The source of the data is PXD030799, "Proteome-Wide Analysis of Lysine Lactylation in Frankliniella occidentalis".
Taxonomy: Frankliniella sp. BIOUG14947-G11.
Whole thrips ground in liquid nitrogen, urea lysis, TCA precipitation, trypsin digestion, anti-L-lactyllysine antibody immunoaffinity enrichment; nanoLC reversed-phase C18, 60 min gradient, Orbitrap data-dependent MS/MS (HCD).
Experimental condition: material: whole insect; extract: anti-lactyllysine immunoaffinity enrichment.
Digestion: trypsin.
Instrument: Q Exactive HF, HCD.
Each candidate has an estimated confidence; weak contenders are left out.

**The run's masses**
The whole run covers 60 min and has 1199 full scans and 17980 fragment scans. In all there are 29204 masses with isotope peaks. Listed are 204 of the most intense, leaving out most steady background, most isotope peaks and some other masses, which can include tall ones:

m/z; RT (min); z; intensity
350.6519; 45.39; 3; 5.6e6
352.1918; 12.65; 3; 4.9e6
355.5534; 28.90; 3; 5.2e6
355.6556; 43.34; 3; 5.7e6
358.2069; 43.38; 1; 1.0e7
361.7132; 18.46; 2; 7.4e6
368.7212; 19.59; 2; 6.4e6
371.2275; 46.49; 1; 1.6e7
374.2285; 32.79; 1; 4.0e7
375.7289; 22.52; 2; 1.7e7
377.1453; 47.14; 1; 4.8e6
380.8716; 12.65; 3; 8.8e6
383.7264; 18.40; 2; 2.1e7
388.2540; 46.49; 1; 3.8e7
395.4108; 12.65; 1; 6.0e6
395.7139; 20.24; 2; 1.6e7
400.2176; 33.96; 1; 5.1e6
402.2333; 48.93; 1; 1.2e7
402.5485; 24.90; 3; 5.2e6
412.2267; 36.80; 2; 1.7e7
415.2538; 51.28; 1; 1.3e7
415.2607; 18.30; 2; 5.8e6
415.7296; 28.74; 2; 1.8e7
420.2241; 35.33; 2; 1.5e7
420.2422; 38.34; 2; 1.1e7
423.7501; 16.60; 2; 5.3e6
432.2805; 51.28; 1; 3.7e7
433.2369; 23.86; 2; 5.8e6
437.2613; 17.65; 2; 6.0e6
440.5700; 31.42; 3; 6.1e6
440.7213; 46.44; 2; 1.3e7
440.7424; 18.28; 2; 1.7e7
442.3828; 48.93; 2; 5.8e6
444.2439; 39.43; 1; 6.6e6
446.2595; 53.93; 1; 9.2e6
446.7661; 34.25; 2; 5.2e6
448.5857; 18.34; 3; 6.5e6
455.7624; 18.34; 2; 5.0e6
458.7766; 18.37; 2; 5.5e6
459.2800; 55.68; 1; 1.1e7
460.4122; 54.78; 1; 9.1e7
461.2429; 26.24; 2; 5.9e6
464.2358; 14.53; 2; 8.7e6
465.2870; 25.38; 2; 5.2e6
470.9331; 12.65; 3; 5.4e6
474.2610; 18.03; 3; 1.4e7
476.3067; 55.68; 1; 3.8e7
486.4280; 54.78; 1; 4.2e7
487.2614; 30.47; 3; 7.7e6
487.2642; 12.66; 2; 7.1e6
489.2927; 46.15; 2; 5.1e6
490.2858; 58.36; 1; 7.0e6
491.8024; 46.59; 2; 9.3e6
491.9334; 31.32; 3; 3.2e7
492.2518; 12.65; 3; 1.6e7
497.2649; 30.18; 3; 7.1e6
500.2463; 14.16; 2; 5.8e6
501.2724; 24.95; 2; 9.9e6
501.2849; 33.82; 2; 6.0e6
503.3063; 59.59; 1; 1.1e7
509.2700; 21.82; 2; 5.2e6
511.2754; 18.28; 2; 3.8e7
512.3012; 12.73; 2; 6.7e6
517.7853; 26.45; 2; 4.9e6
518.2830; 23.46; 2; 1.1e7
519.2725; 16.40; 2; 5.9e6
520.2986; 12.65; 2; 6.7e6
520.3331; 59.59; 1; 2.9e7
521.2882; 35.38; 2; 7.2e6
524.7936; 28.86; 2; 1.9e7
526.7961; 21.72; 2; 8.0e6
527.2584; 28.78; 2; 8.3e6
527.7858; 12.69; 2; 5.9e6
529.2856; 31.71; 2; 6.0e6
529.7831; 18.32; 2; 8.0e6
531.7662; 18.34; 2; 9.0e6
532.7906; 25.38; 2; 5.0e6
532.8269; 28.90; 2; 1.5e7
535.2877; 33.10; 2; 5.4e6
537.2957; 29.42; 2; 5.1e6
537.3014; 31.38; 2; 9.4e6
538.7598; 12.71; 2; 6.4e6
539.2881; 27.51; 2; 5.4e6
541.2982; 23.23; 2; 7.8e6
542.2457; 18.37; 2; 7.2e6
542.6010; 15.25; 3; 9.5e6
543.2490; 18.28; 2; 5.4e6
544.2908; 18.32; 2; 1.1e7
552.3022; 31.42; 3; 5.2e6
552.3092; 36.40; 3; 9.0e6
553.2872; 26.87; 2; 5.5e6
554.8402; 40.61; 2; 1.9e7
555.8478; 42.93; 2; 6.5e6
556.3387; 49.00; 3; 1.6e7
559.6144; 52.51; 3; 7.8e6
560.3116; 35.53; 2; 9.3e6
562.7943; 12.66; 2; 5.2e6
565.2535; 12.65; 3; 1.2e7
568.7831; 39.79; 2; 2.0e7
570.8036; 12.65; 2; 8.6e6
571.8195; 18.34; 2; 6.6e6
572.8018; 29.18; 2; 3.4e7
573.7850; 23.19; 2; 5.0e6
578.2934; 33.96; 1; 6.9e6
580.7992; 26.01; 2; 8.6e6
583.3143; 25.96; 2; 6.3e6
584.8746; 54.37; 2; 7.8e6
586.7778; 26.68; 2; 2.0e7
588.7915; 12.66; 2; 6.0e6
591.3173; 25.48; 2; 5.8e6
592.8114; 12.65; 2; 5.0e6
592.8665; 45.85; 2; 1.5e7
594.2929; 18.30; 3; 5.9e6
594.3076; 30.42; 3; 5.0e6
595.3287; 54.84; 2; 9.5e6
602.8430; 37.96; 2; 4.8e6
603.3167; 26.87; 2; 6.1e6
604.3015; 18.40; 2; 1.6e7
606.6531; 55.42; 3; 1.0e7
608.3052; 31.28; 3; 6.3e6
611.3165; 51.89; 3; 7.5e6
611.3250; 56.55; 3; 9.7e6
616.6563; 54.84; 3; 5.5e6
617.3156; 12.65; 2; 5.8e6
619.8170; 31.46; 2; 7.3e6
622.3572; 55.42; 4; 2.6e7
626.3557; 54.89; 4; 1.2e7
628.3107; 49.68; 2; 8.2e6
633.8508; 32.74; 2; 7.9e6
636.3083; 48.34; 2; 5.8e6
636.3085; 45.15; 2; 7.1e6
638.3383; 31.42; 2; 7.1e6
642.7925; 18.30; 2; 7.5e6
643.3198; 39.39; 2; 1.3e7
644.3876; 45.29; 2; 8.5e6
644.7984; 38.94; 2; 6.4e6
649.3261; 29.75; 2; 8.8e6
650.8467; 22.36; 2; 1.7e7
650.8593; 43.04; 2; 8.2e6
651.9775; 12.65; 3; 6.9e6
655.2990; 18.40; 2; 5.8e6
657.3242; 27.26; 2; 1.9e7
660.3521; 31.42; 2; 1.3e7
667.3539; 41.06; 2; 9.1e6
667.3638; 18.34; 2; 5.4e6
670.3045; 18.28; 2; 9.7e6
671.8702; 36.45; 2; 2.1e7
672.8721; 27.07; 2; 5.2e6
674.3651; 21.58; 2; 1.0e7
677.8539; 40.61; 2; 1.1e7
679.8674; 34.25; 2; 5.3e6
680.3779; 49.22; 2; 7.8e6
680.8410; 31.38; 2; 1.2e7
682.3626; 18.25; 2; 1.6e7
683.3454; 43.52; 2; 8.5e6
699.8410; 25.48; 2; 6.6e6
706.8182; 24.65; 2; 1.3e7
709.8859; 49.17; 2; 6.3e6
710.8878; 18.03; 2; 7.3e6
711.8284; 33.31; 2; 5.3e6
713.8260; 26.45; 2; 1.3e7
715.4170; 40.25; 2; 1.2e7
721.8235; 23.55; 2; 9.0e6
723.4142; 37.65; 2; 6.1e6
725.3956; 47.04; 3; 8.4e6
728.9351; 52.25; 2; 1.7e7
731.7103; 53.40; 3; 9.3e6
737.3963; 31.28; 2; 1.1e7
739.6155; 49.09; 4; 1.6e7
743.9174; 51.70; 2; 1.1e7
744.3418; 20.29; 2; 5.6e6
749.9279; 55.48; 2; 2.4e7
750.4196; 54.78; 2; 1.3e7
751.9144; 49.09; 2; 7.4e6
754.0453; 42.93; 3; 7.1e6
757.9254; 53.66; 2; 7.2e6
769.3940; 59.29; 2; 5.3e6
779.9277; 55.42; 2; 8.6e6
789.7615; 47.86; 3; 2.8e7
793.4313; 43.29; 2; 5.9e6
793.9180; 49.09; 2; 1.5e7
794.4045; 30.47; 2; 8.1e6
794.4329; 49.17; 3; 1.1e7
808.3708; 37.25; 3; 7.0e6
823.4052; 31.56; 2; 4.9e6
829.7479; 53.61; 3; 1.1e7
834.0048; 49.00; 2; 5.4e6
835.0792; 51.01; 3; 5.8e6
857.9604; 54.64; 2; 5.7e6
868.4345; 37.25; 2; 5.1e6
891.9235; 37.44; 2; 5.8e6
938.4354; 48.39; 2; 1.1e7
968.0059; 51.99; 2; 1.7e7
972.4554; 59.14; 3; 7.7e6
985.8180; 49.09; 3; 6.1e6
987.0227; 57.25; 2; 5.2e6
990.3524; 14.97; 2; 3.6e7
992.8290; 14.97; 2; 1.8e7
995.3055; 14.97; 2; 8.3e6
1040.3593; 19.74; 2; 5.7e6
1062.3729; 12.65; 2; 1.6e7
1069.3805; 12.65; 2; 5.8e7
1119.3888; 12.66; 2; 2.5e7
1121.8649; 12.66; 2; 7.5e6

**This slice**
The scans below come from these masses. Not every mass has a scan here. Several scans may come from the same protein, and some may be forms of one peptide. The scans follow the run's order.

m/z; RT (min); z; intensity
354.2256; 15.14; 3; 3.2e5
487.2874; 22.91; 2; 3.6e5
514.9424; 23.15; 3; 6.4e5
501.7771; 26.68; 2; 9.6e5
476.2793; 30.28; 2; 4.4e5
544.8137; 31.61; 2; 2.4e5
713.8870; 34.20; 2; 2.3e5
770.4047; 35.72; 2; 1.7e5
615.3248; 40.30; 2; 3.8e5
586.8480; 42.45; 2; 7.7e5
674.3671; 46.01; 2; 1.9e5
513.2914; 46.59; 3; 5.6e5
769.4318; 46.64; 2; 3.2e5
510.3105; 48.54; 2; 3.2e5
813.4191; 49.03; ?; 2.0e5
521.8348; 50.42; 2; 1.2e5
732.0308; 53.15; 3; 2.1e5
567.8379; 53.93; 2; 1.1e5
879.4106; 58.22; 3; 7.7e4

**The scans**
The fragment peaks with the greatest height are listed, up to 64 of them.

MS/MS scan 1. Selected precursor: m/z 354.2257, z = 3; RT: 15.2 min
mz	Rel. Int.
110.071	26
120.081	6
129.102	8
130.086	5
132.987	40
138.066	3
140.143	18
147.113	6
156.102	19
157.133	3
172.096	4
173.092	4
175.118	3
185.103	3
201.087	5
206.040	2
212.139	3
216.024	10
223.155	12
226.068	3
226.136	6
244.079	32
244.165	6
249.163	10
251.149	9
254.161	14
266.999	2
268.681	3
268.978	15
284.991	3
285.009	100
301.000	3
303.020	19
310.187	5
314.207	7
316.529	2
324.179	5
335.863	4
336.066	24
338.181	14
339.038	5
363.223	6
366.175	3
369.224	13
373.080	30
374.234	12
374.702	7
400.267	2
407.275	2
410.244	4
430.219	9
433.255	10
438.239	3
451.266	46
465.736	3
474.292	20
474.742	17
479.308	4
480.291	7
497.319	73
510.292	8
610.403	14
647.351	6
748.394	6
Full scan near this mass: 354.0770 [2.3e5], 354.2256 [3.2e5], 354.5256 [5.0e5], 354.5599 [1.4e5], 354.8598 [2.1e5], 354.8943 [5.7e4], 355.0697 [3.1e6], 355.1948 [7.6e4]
Interpretation: LK[+72.0211]HIPRPK
Confidence: 90%
Also possible: none
From: Large ribosomal subunit protein uL1 (LOC113206146, A0A9C6TWX5, Frankliniella occidentalis)
Marked peaks:
  110.071 H immonium
  129.102 y1-H2O+
  130.086 y1-NH3+
  147.113 y1+
  226.136 b3++
  244.165 y2+
  249.163 y4++
  314.207 b2+
  316.529 y7+++
  374.234 y6++
  400.267 y3+
  433.255 b3-H2O+
  451.266 b3+
  474.292 y7++
  479.308 y4-H2O+
  480.291 y4-NH3+
  497.319 y4+
  610.403 y5+

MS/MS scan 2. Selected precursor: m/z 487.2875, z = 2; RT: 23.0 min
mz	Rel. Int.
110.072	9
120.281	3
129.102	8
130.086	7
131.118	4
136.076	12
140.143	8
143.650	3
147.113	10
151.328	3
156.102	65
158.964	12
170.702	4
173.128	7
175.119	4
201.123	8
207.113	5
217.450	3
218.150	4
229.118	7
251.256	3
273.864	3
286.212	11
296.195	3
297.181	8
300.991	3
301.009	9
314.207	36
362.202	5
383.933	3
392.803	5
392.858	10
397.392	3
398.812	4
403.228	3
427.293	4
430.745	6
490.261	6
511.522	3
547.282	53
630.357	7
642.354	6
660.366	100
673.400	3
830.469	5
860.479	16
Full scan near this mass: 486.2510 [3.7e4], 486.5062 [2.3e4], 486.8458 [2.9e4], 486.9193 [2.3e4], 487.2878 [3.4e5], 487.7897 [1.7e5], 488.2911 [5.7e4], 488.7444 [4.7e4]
Interpretation: LK[+72.0211]LGGAGSAK
Confidence: 90%
Also possible: none
From: Dihydrolipoyllysine-residue succinyltransferase component of 2-oxoglutarate dehydrogenase complex, mitochondrial (LOC113213820, A0A6J1T5C4, Frankliniella occidentalis)
Marked peaks:
  129.102 y1-H2O+
  130.086 y1-NH3+
  147.113 y1+
  201.123 y2-NH3+
  218.150 y2+
  286.212 a2+
  296.195 b2-H2O+
  297.181 b2-NH3+
  314.207 b2+
  362.202 y4+
  427.293 b3+
  430.745 y9++
  490.261 y6+
  547.282 y7+
  642.354 y8-H2O+
  660.366 y8+
  860.479 y9+

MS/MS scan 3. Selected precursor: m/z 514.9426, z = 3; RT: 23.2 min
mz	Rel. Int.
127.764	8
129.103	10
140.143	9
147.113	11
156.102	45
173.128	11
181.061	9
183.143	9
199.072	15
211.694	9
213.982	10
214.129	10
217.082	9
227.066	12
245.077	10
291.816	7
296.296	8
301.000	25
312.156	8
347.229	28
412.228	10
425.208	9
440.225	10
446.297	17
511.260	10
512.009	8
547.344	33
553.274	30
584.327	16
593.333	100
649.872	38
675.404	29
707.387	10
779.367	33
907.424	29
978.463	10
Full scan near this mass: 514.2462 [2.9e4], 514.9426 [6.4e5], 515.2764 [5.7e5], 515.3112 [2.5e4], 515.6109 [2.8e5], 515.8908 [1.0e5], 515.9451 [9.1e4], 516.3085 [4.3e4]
Interpretation: EDIGRPEAGATVK[+72.0211]K
Confidence: 90%
Also possible: none
From: Heterogeneous nuclear ribonucleoprotein 87F isoform X1 (LOC113207835, A0A9C6U863, Frankliniella occidentalis)
Marked peaks:
  129.103 y1-H2O+
  147.113 y1+
  214.129 int. GR
  217.082 a2+
  227.066 b2-H2O+
  245.077 b2+
  347.229 y2+
  440.225 int. GRPE
  446.297 y3+
  547.344 y4+
  553.274 b5-H2O+
  584.327 y11-H2O++
  593.333 y11++
  649.872 y12++
  675.404 y6+
  707.387 y13++
  779.367 b7-H2O+
  907.424 b9-H2O+
  978.463 b10-H2O+

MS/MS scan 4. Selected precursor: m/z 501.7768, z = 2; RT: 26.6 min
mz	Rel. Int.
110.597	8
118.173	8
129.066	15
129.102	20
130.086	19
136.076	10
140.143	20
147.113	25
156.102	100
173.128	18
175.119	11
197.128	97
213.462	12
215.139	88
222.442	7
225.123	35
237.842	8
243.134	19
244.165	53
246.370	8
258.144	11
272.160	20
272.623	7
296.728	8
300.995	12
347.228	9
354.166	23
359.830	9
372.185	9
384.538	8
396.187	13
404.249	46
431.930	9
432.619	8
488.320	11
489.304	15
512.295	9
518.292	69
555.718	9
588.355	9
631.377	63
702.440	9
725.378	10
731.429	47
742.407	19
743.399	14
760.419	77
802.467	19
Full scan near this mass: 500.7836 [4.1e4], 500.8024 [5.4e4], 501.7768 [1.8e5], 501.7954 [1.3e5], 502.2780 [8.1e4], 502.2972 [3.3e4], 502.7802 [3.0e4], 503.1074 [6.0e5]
Interpretation: EIELNGK[+72.0211]K
Confidence: 90%
Also possible: none
From: 40S ribosomal protein S7 (LOC113207959, A0A6J1SMH6, Frankliniella occidentalis)
Marked peaks:
  129.102 y1-H2O+
  130.086 y1-NH3+
  147.113 y1+
  215.139 a2+
  225.123 b2-H2O+
  243.134 b2+
  258.144 int. GK[+72.0211]
  347.228 y2+
  354.166 b3-H2O+
  372.185 int. NGK[+72.0211]
  404.249 y3+
  518.292 y4+
  631.377 y5+
  742.407 y6-H2O+
  743.399 y6-NH3+
  760.419 y6+

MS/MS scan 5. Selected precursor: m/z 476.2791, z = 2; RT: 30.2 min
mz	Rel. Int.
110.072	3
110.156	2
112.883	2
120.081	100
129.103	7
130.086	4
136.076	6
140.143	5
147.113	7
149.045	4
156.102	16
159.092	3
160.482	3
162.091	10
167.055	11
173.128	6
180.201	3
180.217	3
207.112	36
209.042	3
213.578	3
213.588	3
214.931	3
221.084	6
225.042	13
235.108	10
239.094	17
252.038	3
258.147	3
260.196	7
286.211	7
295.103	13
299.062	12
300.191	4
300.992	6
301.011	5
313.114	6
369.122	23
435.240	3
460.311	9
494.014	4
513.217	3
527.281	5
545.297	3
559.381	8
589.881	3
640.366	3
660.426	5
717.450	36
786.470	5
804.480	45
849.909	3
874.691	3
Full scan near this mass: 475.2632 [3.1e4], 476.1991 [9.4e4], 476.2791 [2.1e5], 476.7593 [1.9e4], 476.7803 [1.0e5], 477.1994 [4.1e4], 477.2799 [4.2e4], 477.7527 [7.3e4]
Interpretation: FSGTVK[+72.0211]LK
Confidence: 90%
Also possible: none
From: Large ribosomal subunit protein uL1 (LOC113206146, A0A9C6TWX5, Frankliniella occidentalis)
Marked peaks:
  120.081 F immonium
  129.103 y1-H2O+
  130.086 y1-NH3+
  147.113 y1+
  207.112 a2+
  235.108 b2+
  258.147 int. GTV
  260.196 y2+
  300.191 int. VK[+72.0211]
  460.311 y3+
  559.381 y4+
  660.426 y5+
  717.450 y6+
  786.470 y7-H2O+
  804.480 y7+

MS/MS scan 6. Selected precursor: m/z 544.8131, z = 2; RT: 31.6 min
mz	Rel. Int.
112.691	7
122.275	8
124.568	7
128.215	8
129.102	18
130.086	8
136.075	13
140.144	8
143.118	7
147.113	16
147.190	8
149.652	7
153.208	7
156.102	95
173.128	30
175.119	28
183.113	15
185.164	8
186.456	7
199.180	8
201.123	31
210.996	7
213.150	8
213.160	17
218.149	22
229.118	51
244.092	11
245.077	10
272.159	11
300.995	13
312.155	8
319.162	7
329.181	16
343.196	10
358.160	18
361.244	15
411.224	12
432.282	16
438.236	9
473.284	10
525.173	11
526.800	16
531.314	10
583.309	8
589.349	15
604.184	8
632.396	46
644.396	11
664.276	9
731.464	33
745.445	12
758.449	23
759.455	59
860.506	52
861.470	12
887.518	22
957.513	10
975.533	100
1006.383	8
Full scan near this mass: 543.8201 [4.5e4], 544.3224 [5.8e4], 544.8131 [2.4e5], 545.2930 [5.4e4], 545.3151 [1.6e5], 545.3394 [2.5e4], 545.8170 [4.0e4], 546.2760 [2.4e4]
Interpretation: IDEVK[+72.0211]ATIK
Confidence: 90%
Also possible: none
From: Large ribosomal subunit protein uL1 (LOC113206146, A0A9C6TWX5, Frankliniella occidentalis)
Marked peaks:
  129.102 y1-H2O+
  130.086 y1-NH3+
  147.113 y1+
  201.123 a2+
  229.118 b2+
  358.160 b3+
  361.244 y3+
  432.282 y4+
  632.396 y5+
  731.464 y6+
  860.506 y7+
  975.533 y8+

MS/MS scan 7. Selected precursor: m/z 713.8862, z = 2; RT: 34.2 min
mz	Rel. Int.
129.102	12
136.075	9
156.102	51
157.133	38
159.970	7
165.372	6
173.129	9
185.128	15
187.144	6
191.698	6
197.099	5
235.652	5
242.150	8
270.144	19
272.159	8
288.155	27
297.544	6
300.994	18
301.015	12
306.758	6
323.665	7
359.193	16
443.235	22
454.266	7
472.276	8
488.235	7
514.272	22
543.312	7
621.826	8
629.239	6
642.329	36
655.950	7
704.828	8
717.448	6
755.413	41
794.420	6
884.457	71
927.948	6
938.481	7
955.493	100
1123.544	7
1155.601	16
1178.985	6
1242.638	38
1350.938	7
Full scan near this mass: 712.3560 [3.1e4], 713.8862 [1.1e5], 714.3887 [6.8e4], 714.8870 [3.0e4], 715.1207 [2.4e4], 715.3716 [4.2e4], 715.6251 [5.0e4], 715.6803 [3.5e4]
Interpretation: AISK[+72.0211]AELQAGGGPR
Confidence: 90%
Also possible: none
From: Heterogeneous nuclear ribonucleoprotein 87F isoform X1 (LOC113207835, A0A9C6U863, Frankliniella occidentalis)
Marked peaks:
  157.133 a2+
  185.128 b2+
  242.150 int. LQ
  270.144 int. SK[+72.0211]-H2O
  272.159 b3+
  288.155 int. SK[+72.0211]
  359.193 int. SK[+72.0211]A
  443.235 y5+
  454.266 b4-H2O+
  472.276 b4+
  488.235 int. SK[+72.0211]AE
  514.272 y6+
  543.312 b5+
  621.826 y12++
  642.329 y7+
  755.413 y8+
  884.457 y9+
  955.493 y10+
  1155.601 b12+
  1242.638 y12+

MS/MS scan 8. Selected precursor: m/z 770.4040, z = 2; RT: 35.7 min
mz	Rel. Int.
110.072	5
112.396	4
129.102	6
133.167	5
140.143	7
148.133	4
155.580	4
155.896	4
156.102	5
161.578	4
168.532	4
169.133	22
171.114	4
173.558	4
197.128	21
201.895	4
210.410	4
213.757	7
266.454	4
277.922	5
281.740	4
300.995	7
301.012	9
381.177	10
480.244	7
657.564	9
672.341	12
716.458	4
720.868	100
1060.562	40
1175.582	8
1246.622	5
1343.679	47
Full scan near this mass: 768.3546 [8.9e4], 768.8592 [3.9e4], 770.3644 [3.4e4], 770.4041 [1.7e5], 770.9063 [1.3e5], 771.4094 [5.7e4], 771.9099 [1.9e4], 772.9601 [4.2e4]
Interpretation: VPPADPTK[+72.0211]EISGTR
Confidence: 35%
Also possible: none
From: Dihydrolipoyllysine-residue succinyltransferase component of 2-oxoglutarate dehydrogenase complex, mitochondrial (LOC113213820, A0A6J1T5C4, Frankliniella occidentalis), if the peptide is right
Marked peaks:
  169.133 a2+
  197.128 b2+
  381.177 int. PPAD
  480.244 b5+
  672.341 y12++
  720.868 y13++
  1060.562 y9+
  1175.582 y10+
  1246.622 y11+
  1343.679 y12+

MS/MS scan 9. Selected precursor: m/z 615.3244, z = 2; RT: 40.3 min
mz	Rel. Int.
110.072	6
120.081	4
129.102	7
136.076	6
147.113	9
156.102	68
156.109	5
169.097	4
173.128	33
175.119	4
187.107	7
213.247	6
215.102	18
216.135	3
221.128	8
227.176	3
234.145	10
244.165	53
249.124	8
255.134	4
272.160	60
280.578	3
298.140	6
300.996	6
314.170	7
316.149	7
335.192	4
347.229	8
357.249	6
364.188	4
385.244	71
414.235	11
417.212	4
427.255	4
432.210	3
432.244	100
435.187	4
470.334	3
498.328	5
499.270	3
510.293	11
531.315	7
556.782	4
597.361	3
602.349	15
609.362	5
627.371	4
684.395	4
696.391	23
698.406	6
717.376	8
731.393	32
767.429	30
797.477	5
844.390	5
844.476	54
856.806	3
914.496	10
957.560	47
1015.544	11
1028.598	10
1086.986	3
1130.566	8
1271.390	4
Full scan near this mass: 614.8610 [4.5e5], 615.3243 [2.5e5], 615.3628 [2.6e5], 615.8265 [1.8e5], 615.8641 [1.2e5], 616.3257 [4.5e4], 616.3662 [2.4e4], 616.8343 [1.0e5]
Interpretation: VDTFASVYK[+72.0211]K
Confidence: 90%
Also possible: none
From: 40S ribosomal protein S7 (LOC113207959, A0A6J1SMH6, Frankliniella occidentalis)
Marked peaks:
  120.081 F immonium
  129.102 y1-H2O+
  136.076 Y immonium
  147.113 y1+
  187.107 a2+
  215.102 b2+
  298.140 b3-H2O+
  316.149 b3+
  347.229 y2+
  499.270 y8-H2O++
  510.293 y3+
  556.782 y9-H2O++
  609.362 y4+
  696.391 y5+
  767.429 y6+
  914.496 y7+
  1015.544 y8+
  1130.566 y9+

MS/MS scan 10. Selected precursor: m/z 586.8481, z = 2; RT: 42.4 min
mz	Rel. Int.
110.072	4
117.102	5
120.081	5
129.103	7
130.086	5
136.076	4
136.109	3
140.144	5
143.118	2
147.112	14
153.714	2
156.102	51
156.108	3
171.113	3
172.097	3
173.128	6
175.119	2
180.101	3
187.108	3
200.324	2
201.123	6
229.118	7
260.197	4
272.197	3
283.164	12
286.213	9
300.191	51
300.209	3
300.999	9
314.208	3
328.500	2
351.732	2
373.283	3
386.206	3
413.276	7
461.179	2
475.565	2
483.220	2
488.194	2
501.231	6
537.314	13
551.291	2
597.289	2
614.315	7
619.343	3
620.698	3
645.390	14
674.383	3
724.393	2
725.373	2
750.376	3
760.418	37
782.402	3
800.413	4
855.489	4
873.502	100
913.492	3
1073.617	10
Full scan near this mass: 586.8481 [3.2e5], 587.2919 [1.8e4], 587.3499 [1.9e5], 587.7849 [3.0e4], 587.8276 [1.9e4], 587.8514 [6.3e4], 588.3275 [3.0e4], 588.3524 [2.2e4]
Interpretation: VK[+72.0211]LDGSQLIK
Confidence: 90%
Also possible: none
From: 40S ribosomal protein S7 (LOC113207959, A0A6J1SMH6, Frankliniella occidentalis)
Marked peaks:
  129.103 y1-H2O+
  130.086 y1-NH3+
  147.112 y1+
  201.123 int. LD-CO
  229.118 int. LD
  260.197 y2+
  272.197 a2+
  283.164 b2-NH3+
  286.213 int. K[+72.0211]L-CO
  300.191 b2+
  314.208 int. K[+72.0211]L
  373.283 y3+
  386.206 int. GSQL
  413.276 b3+
  537.314 y9++
  645.390 y6+
  760.418 y7+
  782.402 b7-H2O+
  800.413 b7+
  855.489 y8-H2O+
  873.502 y8+
  913.492 b8+
  1073.617 y9+

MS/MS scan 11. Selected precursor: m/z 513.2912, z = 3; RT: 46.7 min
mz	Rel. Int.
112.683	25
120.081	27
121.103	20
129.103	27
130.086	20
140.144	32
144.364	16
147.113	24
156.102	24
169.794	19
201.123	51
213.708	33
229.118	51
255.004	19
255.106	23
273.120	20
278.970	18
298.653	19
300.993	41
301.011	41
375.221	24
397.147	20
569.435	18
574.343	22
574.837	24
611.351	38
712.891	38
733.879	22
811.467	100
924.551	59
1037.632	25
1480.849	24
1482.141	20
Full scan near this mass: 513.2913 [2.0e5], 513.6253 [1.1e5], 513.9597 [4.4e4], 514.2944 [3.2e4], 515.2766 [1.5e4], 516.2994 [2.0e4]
Interpretation: LDGSQLIK[+72.0211]VHLDK
Confidence: 90%
Also possible: none
From: 40S ribosomal protein S7 (LOC113207959, A0A6J1SMH6, Frankliniella occidentalis)
Marked peaks:
  129.103 y1-H2O+
  130.086 y1-NH3+
  147.113 y1+
  201.123 a2+
  229.118 b2+
  255.106 int. GSQ-H2O
  273.120 int. GSQ
  375.221 y3+
  574.343 y9-H2O++
  574.837 y9-NH3++
  611.351 y5+
  712.891 y12++
  811.467 y6+
  924.551 y7+
  1037.632 y8+

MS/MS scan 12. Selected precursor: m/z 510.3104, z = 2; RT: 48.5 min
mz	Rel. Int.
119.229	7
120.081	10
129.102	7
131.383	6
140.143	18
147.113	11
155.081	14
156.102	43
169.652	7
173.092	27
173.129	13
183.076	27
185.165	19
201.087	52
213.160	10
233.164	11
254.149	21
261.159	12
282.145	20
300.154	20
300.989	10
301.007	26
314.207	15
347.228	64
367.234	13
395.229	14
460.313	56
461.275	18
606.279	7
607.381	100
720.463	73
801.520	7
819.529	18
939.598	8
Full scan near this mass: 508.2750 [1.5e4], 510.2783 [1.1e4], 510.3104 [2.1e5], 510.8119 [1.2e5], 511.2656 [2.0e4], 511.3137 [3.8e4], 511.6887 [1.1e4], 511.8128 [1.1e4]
Interpretation: EAVLFLK[+72.0211]K
Confidence: 90%
Also possible: none
From: Dihydrolipoyllysine-residue succinyltransferase component of 2-oxoglutarate dehydrogenase complex, mitochondrial (LOC113213820, A0A6J1T5C4, Frankliniella occidentalis)
Marked peaks:
  120.081 F immonium
  129.102 y1-H2O+
  147.113 y1+
  173.092 a2+
  183.076 b2-H2O+
  185.165 int. VL-CO
  201.087 b2+
  213.160 int. VL
  233.164 int. LF-CO
  261.159 int. LF
  282.145 b3-H2O+
  300.154 b3+
  314.207 int. LK[+72.0211]
  347.228 y2+
  395.229 b4-H2O+
  460.313 y3+
  461.275 int. FLK[+72.0211]
  607.381 y4+
  720.463 y5+
  819.529 y6+

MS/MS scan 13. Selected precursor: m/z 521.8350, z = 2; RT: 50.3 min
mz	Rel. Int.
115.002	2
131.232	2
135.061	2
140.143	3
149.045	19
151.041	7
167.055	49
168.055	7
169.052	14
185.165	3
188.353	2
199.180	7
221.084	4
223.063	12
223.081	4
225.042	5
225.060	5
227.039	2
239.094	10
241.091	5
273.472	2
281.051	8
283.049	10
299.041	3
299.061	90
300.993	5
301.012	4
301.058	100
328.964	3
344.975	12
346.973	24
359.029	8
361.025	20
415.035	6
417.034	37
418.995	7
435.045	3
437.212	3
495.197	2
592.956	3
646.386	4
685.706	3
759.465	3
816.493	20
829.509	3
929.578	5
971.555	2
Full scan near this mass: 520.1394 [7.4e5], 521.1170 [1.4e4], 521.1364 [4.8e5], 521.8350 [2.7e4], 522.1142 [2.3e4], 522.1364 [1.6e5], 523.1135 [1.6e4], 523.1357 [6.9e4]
Interpretation: ILGLSK[+72.0211]LAR
Confidence: 35%
Also possible: none
From: GTP cyclohydrolase 1 (LOC113216440, A0A9C6X943, Frankliniella occidentalis), if the peptide is right
Marked peaks:
  199.180 a2+
  646.386 y5+
  759.465 y6+
  816.493 y7+
  929.578 y8+

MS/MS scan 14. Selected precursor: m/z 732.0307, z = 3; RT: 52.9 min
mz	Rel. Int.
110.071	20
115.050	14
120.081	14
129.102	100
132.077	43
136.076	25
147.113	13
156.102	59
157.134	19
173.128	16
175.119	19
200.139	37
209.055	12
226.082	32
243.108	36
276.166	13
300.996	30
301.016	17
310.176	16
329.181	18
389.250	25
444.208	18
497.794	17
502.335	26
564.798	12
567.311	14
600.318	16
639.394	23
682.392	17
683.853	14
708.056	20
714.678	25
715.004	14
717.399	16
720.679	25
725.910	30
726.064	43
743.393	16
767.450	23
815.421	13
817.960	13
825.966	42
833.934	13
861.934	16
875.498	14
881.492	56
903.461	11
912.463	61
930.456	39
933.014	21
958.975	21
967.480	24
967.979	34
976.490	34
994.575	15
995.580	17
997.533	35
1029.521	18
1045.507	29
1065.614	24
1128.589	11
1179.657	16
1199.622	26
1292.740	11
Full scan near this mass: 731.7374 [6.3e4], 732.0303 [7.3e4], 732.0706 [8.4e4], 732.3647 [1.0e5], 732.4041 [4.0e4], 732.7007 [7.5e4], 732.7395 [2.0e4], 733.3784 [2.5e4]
Interpretation: NQQTNIEHK[+72.0211]VDTFASVYK
Confidence: 90%
Also possible: none
From: 40S ribosomal protein S7 (LOC113207959, A0A6J1SMH6, Frankliniella occidentalis)
Marked peaks:
  110.071 H immonium
  120.081 F immonium
  129.102 y1-H2O+
  136.076 Y immonium
  147.113 y1+
  226.082 b2-NH3+
  243.108 b2+
  310.176 y2+
  329.181 int. TNI
  567.311 y5+
  683.853 y11++
  815.421 y7+
  861.934 y14++
  903.461 y15-H2O++
  912.463 y15++
  930.456 y8+
  967.480 y16-H2O++
  967.979 y16-NH3++
  976.490 y16++
  1029.521 y9+

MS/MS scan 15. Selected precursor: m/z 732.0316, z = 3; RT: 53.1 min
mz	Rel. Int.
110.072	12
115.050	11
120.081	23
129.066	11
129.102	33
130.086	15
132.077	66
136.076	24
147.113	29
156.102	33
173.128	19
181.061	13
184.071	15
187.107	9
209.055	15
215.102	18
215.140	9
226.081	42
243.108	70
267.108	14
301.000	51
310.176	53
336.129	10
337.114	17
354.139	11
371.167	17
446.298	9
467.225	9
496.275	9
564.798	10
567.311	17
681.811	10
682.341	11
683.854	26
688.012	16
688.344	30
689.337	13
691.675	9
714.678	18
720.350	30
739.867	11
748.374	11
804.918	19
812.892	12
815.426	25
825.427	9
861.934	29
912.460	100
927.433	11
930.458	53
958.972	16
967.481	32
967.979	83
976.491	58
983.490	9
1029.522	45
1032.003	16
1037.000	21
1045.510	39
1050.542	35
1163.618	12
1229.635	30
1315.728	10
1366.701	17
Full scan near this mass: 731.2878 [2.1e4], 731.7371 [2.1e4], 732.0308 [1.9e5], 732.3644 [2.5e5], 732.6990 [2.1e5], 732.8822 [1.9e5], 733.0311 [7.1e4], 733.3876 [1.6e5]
The same precursor as scan 14 and at about the same time. The peaks in common include scan 14's y5+, y7+, y8+, y9+, y11++, y14++, y15++ and y16++.
Interpretation: NQQTNIEHK[+72.0211]VDTFASVYK
Confidence: 90%
Also possible: none
From: 40S ribosomal protein S7 (LOC113207959, A0A6J1SMH6, Frankliniella occidentalis)
Marked peaks:
  110.072 H immonium
  120.081 F immonium
  129.102 y1-H2O+
  130.086 y1-NH3+
  136.076 Y immonium
  147.113 y1+
  187.107 int. SV
  215.102 int. VD
  226.081 b2-NH3+
  243.108 b2+
  267.108 int. EH
  310.176 y2+
  354.139 b3-NH3+
  371.167 b3+
  467.225 int. EHK[+72.0211]
  496.275 y4+
  567.311 y5+
  681.811 b11-NH3++
  683.854 y11++
  739.867 y12-NH3++
  748.374 y12++
  804.918 y13++
  815.426 y7+
  861.934 y14++
  912.460 y15++
  930.458 y8+
  967.481 y16-H2O++
  967.979 y16-NH3++
  976.491 y16++
  1029.522 y9+
  1032.003 y17-NH3++
  1229.635 y10+
  1366.701 y11+

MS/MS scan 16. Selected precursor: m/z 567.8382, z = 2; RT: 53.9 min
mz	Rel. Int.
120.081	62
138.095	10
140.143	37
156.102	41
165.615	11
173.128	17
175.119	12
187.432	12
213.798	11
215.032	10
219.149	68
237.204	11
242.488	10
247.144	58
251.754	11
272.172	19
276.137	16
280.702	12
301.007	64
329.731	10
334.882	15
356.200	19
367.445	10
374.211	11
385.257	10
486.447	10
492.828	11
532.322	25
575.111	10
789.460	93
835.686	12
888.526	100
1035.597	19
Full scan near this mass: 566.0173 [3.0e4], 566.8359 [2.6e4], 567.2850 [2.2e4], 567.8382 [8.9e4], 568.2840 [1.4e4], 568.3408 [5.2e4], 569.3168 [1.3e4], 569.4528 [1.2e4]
Interpretation: VFVGK[+72.0211]FIPR
Confidence: 90%
Also possible: none
From: Polyadenylate-binding protein (LOC113210703, A0A6J1SUN9, Frankliniella occidentalis)
Marked peaks:
  120.081 F immonium
  175.119 y1+
  219.149 a2+
  247.144 b2+
  272.172 y2+
  385.257 y3+
  532.322 y4+
  789.460 y6+
  888.526 y7+
  1035.597 y8+

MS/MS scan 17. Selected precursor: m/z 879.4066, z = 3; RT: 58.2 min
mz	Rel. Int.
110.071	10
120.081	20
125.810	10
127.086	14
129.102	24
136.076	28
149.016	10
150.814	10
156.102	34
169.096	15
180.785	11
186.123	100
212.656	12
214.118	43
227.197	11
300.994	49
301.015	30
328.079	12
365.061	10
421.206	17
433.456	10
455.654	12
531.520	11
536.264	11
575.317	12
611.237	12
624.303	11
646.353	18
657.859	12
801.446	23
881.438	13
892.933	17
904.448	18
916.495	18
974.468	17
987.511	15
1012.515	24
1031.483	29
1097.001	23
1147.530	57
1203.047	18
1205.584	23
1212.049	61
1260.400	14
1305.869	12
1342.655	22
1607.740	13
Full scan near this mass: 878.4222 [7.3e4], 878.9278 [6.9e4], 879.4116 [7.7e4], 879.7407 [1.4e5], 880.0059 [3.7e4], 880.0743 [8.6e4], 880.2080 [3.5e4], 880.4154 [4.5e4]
Interpretation: NVETMNYAEIEHSMNNLAEK[+72.0211]AR
Confidence: 75%
Also possible: none
From: Dihydrolipoyllysine-residue succinyltransferase component of 2-oxoglutarate dehydrogenase complex, mitochondrial (LOC113213820, A0A6J1T5C4, Frankliniella occidentalis), if the peptide is right
Marked peaks:
  110.071 H immonium
  136.076 Y immonium
  186.123 a2+
  214.118 b2+
  575.317 y4+
  646.353 y5+
  892.933 y15++
  974.468 y16++
  987.511 y8+
  1031.483 y17++
  1097.001 y18++
  1147.530 y19++
  1203.047 y20-H2O++
  1205.584 y10+
  1212.049 y20++
  1342.655 y11+

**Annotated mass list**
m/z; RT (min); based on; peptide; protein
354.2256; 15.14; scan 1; LK[+72.0211]HIPRPK; Large ribosomal subunit protein uL1 (A0A9C6TWX5)
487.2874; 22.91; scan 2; LK[+72.0211]LGGAGSAK; Dihydrolipoyllysine-residue succinyltransferase component of 2-oxoglutarate dehydrogenase complex, mitochondrial (A0A6J1T5C4)
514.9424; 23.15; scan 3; EDIGRPEAGATVK[+72.0211]K; Heterogeneous nuclear ribonucleoprotein 87F isoform X1 (A0A9C6U863)
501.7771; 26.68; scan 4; EIELNGK[+72.0211]K; 40S ribosomal protein S7 (A0A6J1SMH6)
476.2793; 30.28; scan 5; FSGTVK[+72.0211]LK; Large ribosomal subunit protein uL1 (A0A9C6TWX5)
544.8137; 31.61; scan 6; IDEVK[+72.0211]ATIK; Large ribosomal subunit protein uL1 (A0A9C6TWX5)
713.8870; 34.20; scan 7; AISK[+72.0211]AELQAGGGPR; Heterogeneous nuclear ribonucleoprotein 87F isoform X1 (A0A9C6U863)
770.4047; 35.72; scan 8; VPPADPTK[+72.0211]EISGTR (only a guess); Dihydrolipoyllysine-residue succinyltransferase component of 2-oxoglutarate dehydrogenase complex, mitochondrial (A0A6J1T5C4), if the peptide is right
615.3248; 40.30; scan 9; VDTFASVYK[+72.0211]K; 40S ribosomal protein S7 (A0A6J1SMH6)
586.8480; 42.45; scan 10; VK[+72.0211]LDGSQLIK; 40S ribosomal protein S7 (A0A6J1SMH6)
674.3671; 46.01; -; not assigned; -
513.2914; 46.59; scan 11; LDGSQLIK[+72.0211]VHLDK; 40S ribosomal protein S7 (A0A6J1SMH6)
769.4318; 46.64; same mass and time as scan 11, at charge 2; LDGSQLIK[+72.0211]VHLDK; 40S ribosomal protein S7 (A0A6J1SMH6)
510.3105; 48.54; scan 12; EAVLFLK[+72.0211]K; Dihydrolipoyllysine-residue succinyltransferase component of 2-oxoglutarate dehydrogenase complex, mitochondrial (A0A6J1T5C4)
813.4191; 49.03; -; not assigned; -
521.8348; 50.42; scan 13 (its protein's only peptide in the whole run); ILGLSK[+72.0211]LAR (only a guess); GTP cyclohydrolase 1 (A0A9C6X943), if the peptide is right (rests on one peptide)
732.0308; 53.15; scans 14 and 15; NQQTNIEHK[+72.0211]VDTFASVYK; 40S ribosomal protein S7 (A0A6J1SMH6)
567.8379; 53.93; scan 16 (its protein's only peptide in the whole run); VFVGK[+72.0211]FIPR; Polyadenylate-binding protein (A0A6J1SUN9) (rests on one peptide)
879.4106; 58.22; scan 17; NVETMNYAEIEHSMNNLAEK[+72.0211]AR (uncertain); Dihydrolipoyllysine-residue succinyltransferase component of 2-oxoglutarate dehydrogenase complex, mitochondrial (A0A6J1T5C4), if the peptide is right

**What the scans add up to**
- Scans 1, 5 and 6: 3 peptides of Large ribosomal subunit protein uL1 (LOC113206146, A0A9C6TWX5, Frankliniella occidentalis). These scans cover residues 50-63 and 149-157 of its 218 residues.
- Scans 2 and 12: 2 peptides of Dihydrolipoyllysine-residue succinyltransferase component of 2-oxoglutarate dehydrogenase complex, mitochondrial (LOC113213820, A0A6J1T5C4, Frankliniella occidentalis). These scans cover residues 157-166 and 459-466 of its 481 residues. Scans 8 and 17 may belong here too.
- Scans 3 and 7: 2 peptides of Heterogeneous nuclear ribonucleoprotein 87F isoform X1 (LOC113207835, A0A9C6U863, Frankliniella occidentalis). These scans cover residues 94-107 and 181-194 of its 331 residues.
- Scans 4, 9, 10, 11, 14 and 15: 5 peptides of 40S ribosomal protein S7 (LOC113207959, A0A6J1SMH6, Frankliniella occidentalis). These scans cover residues 50-57 and 145-178 of its 193 residues.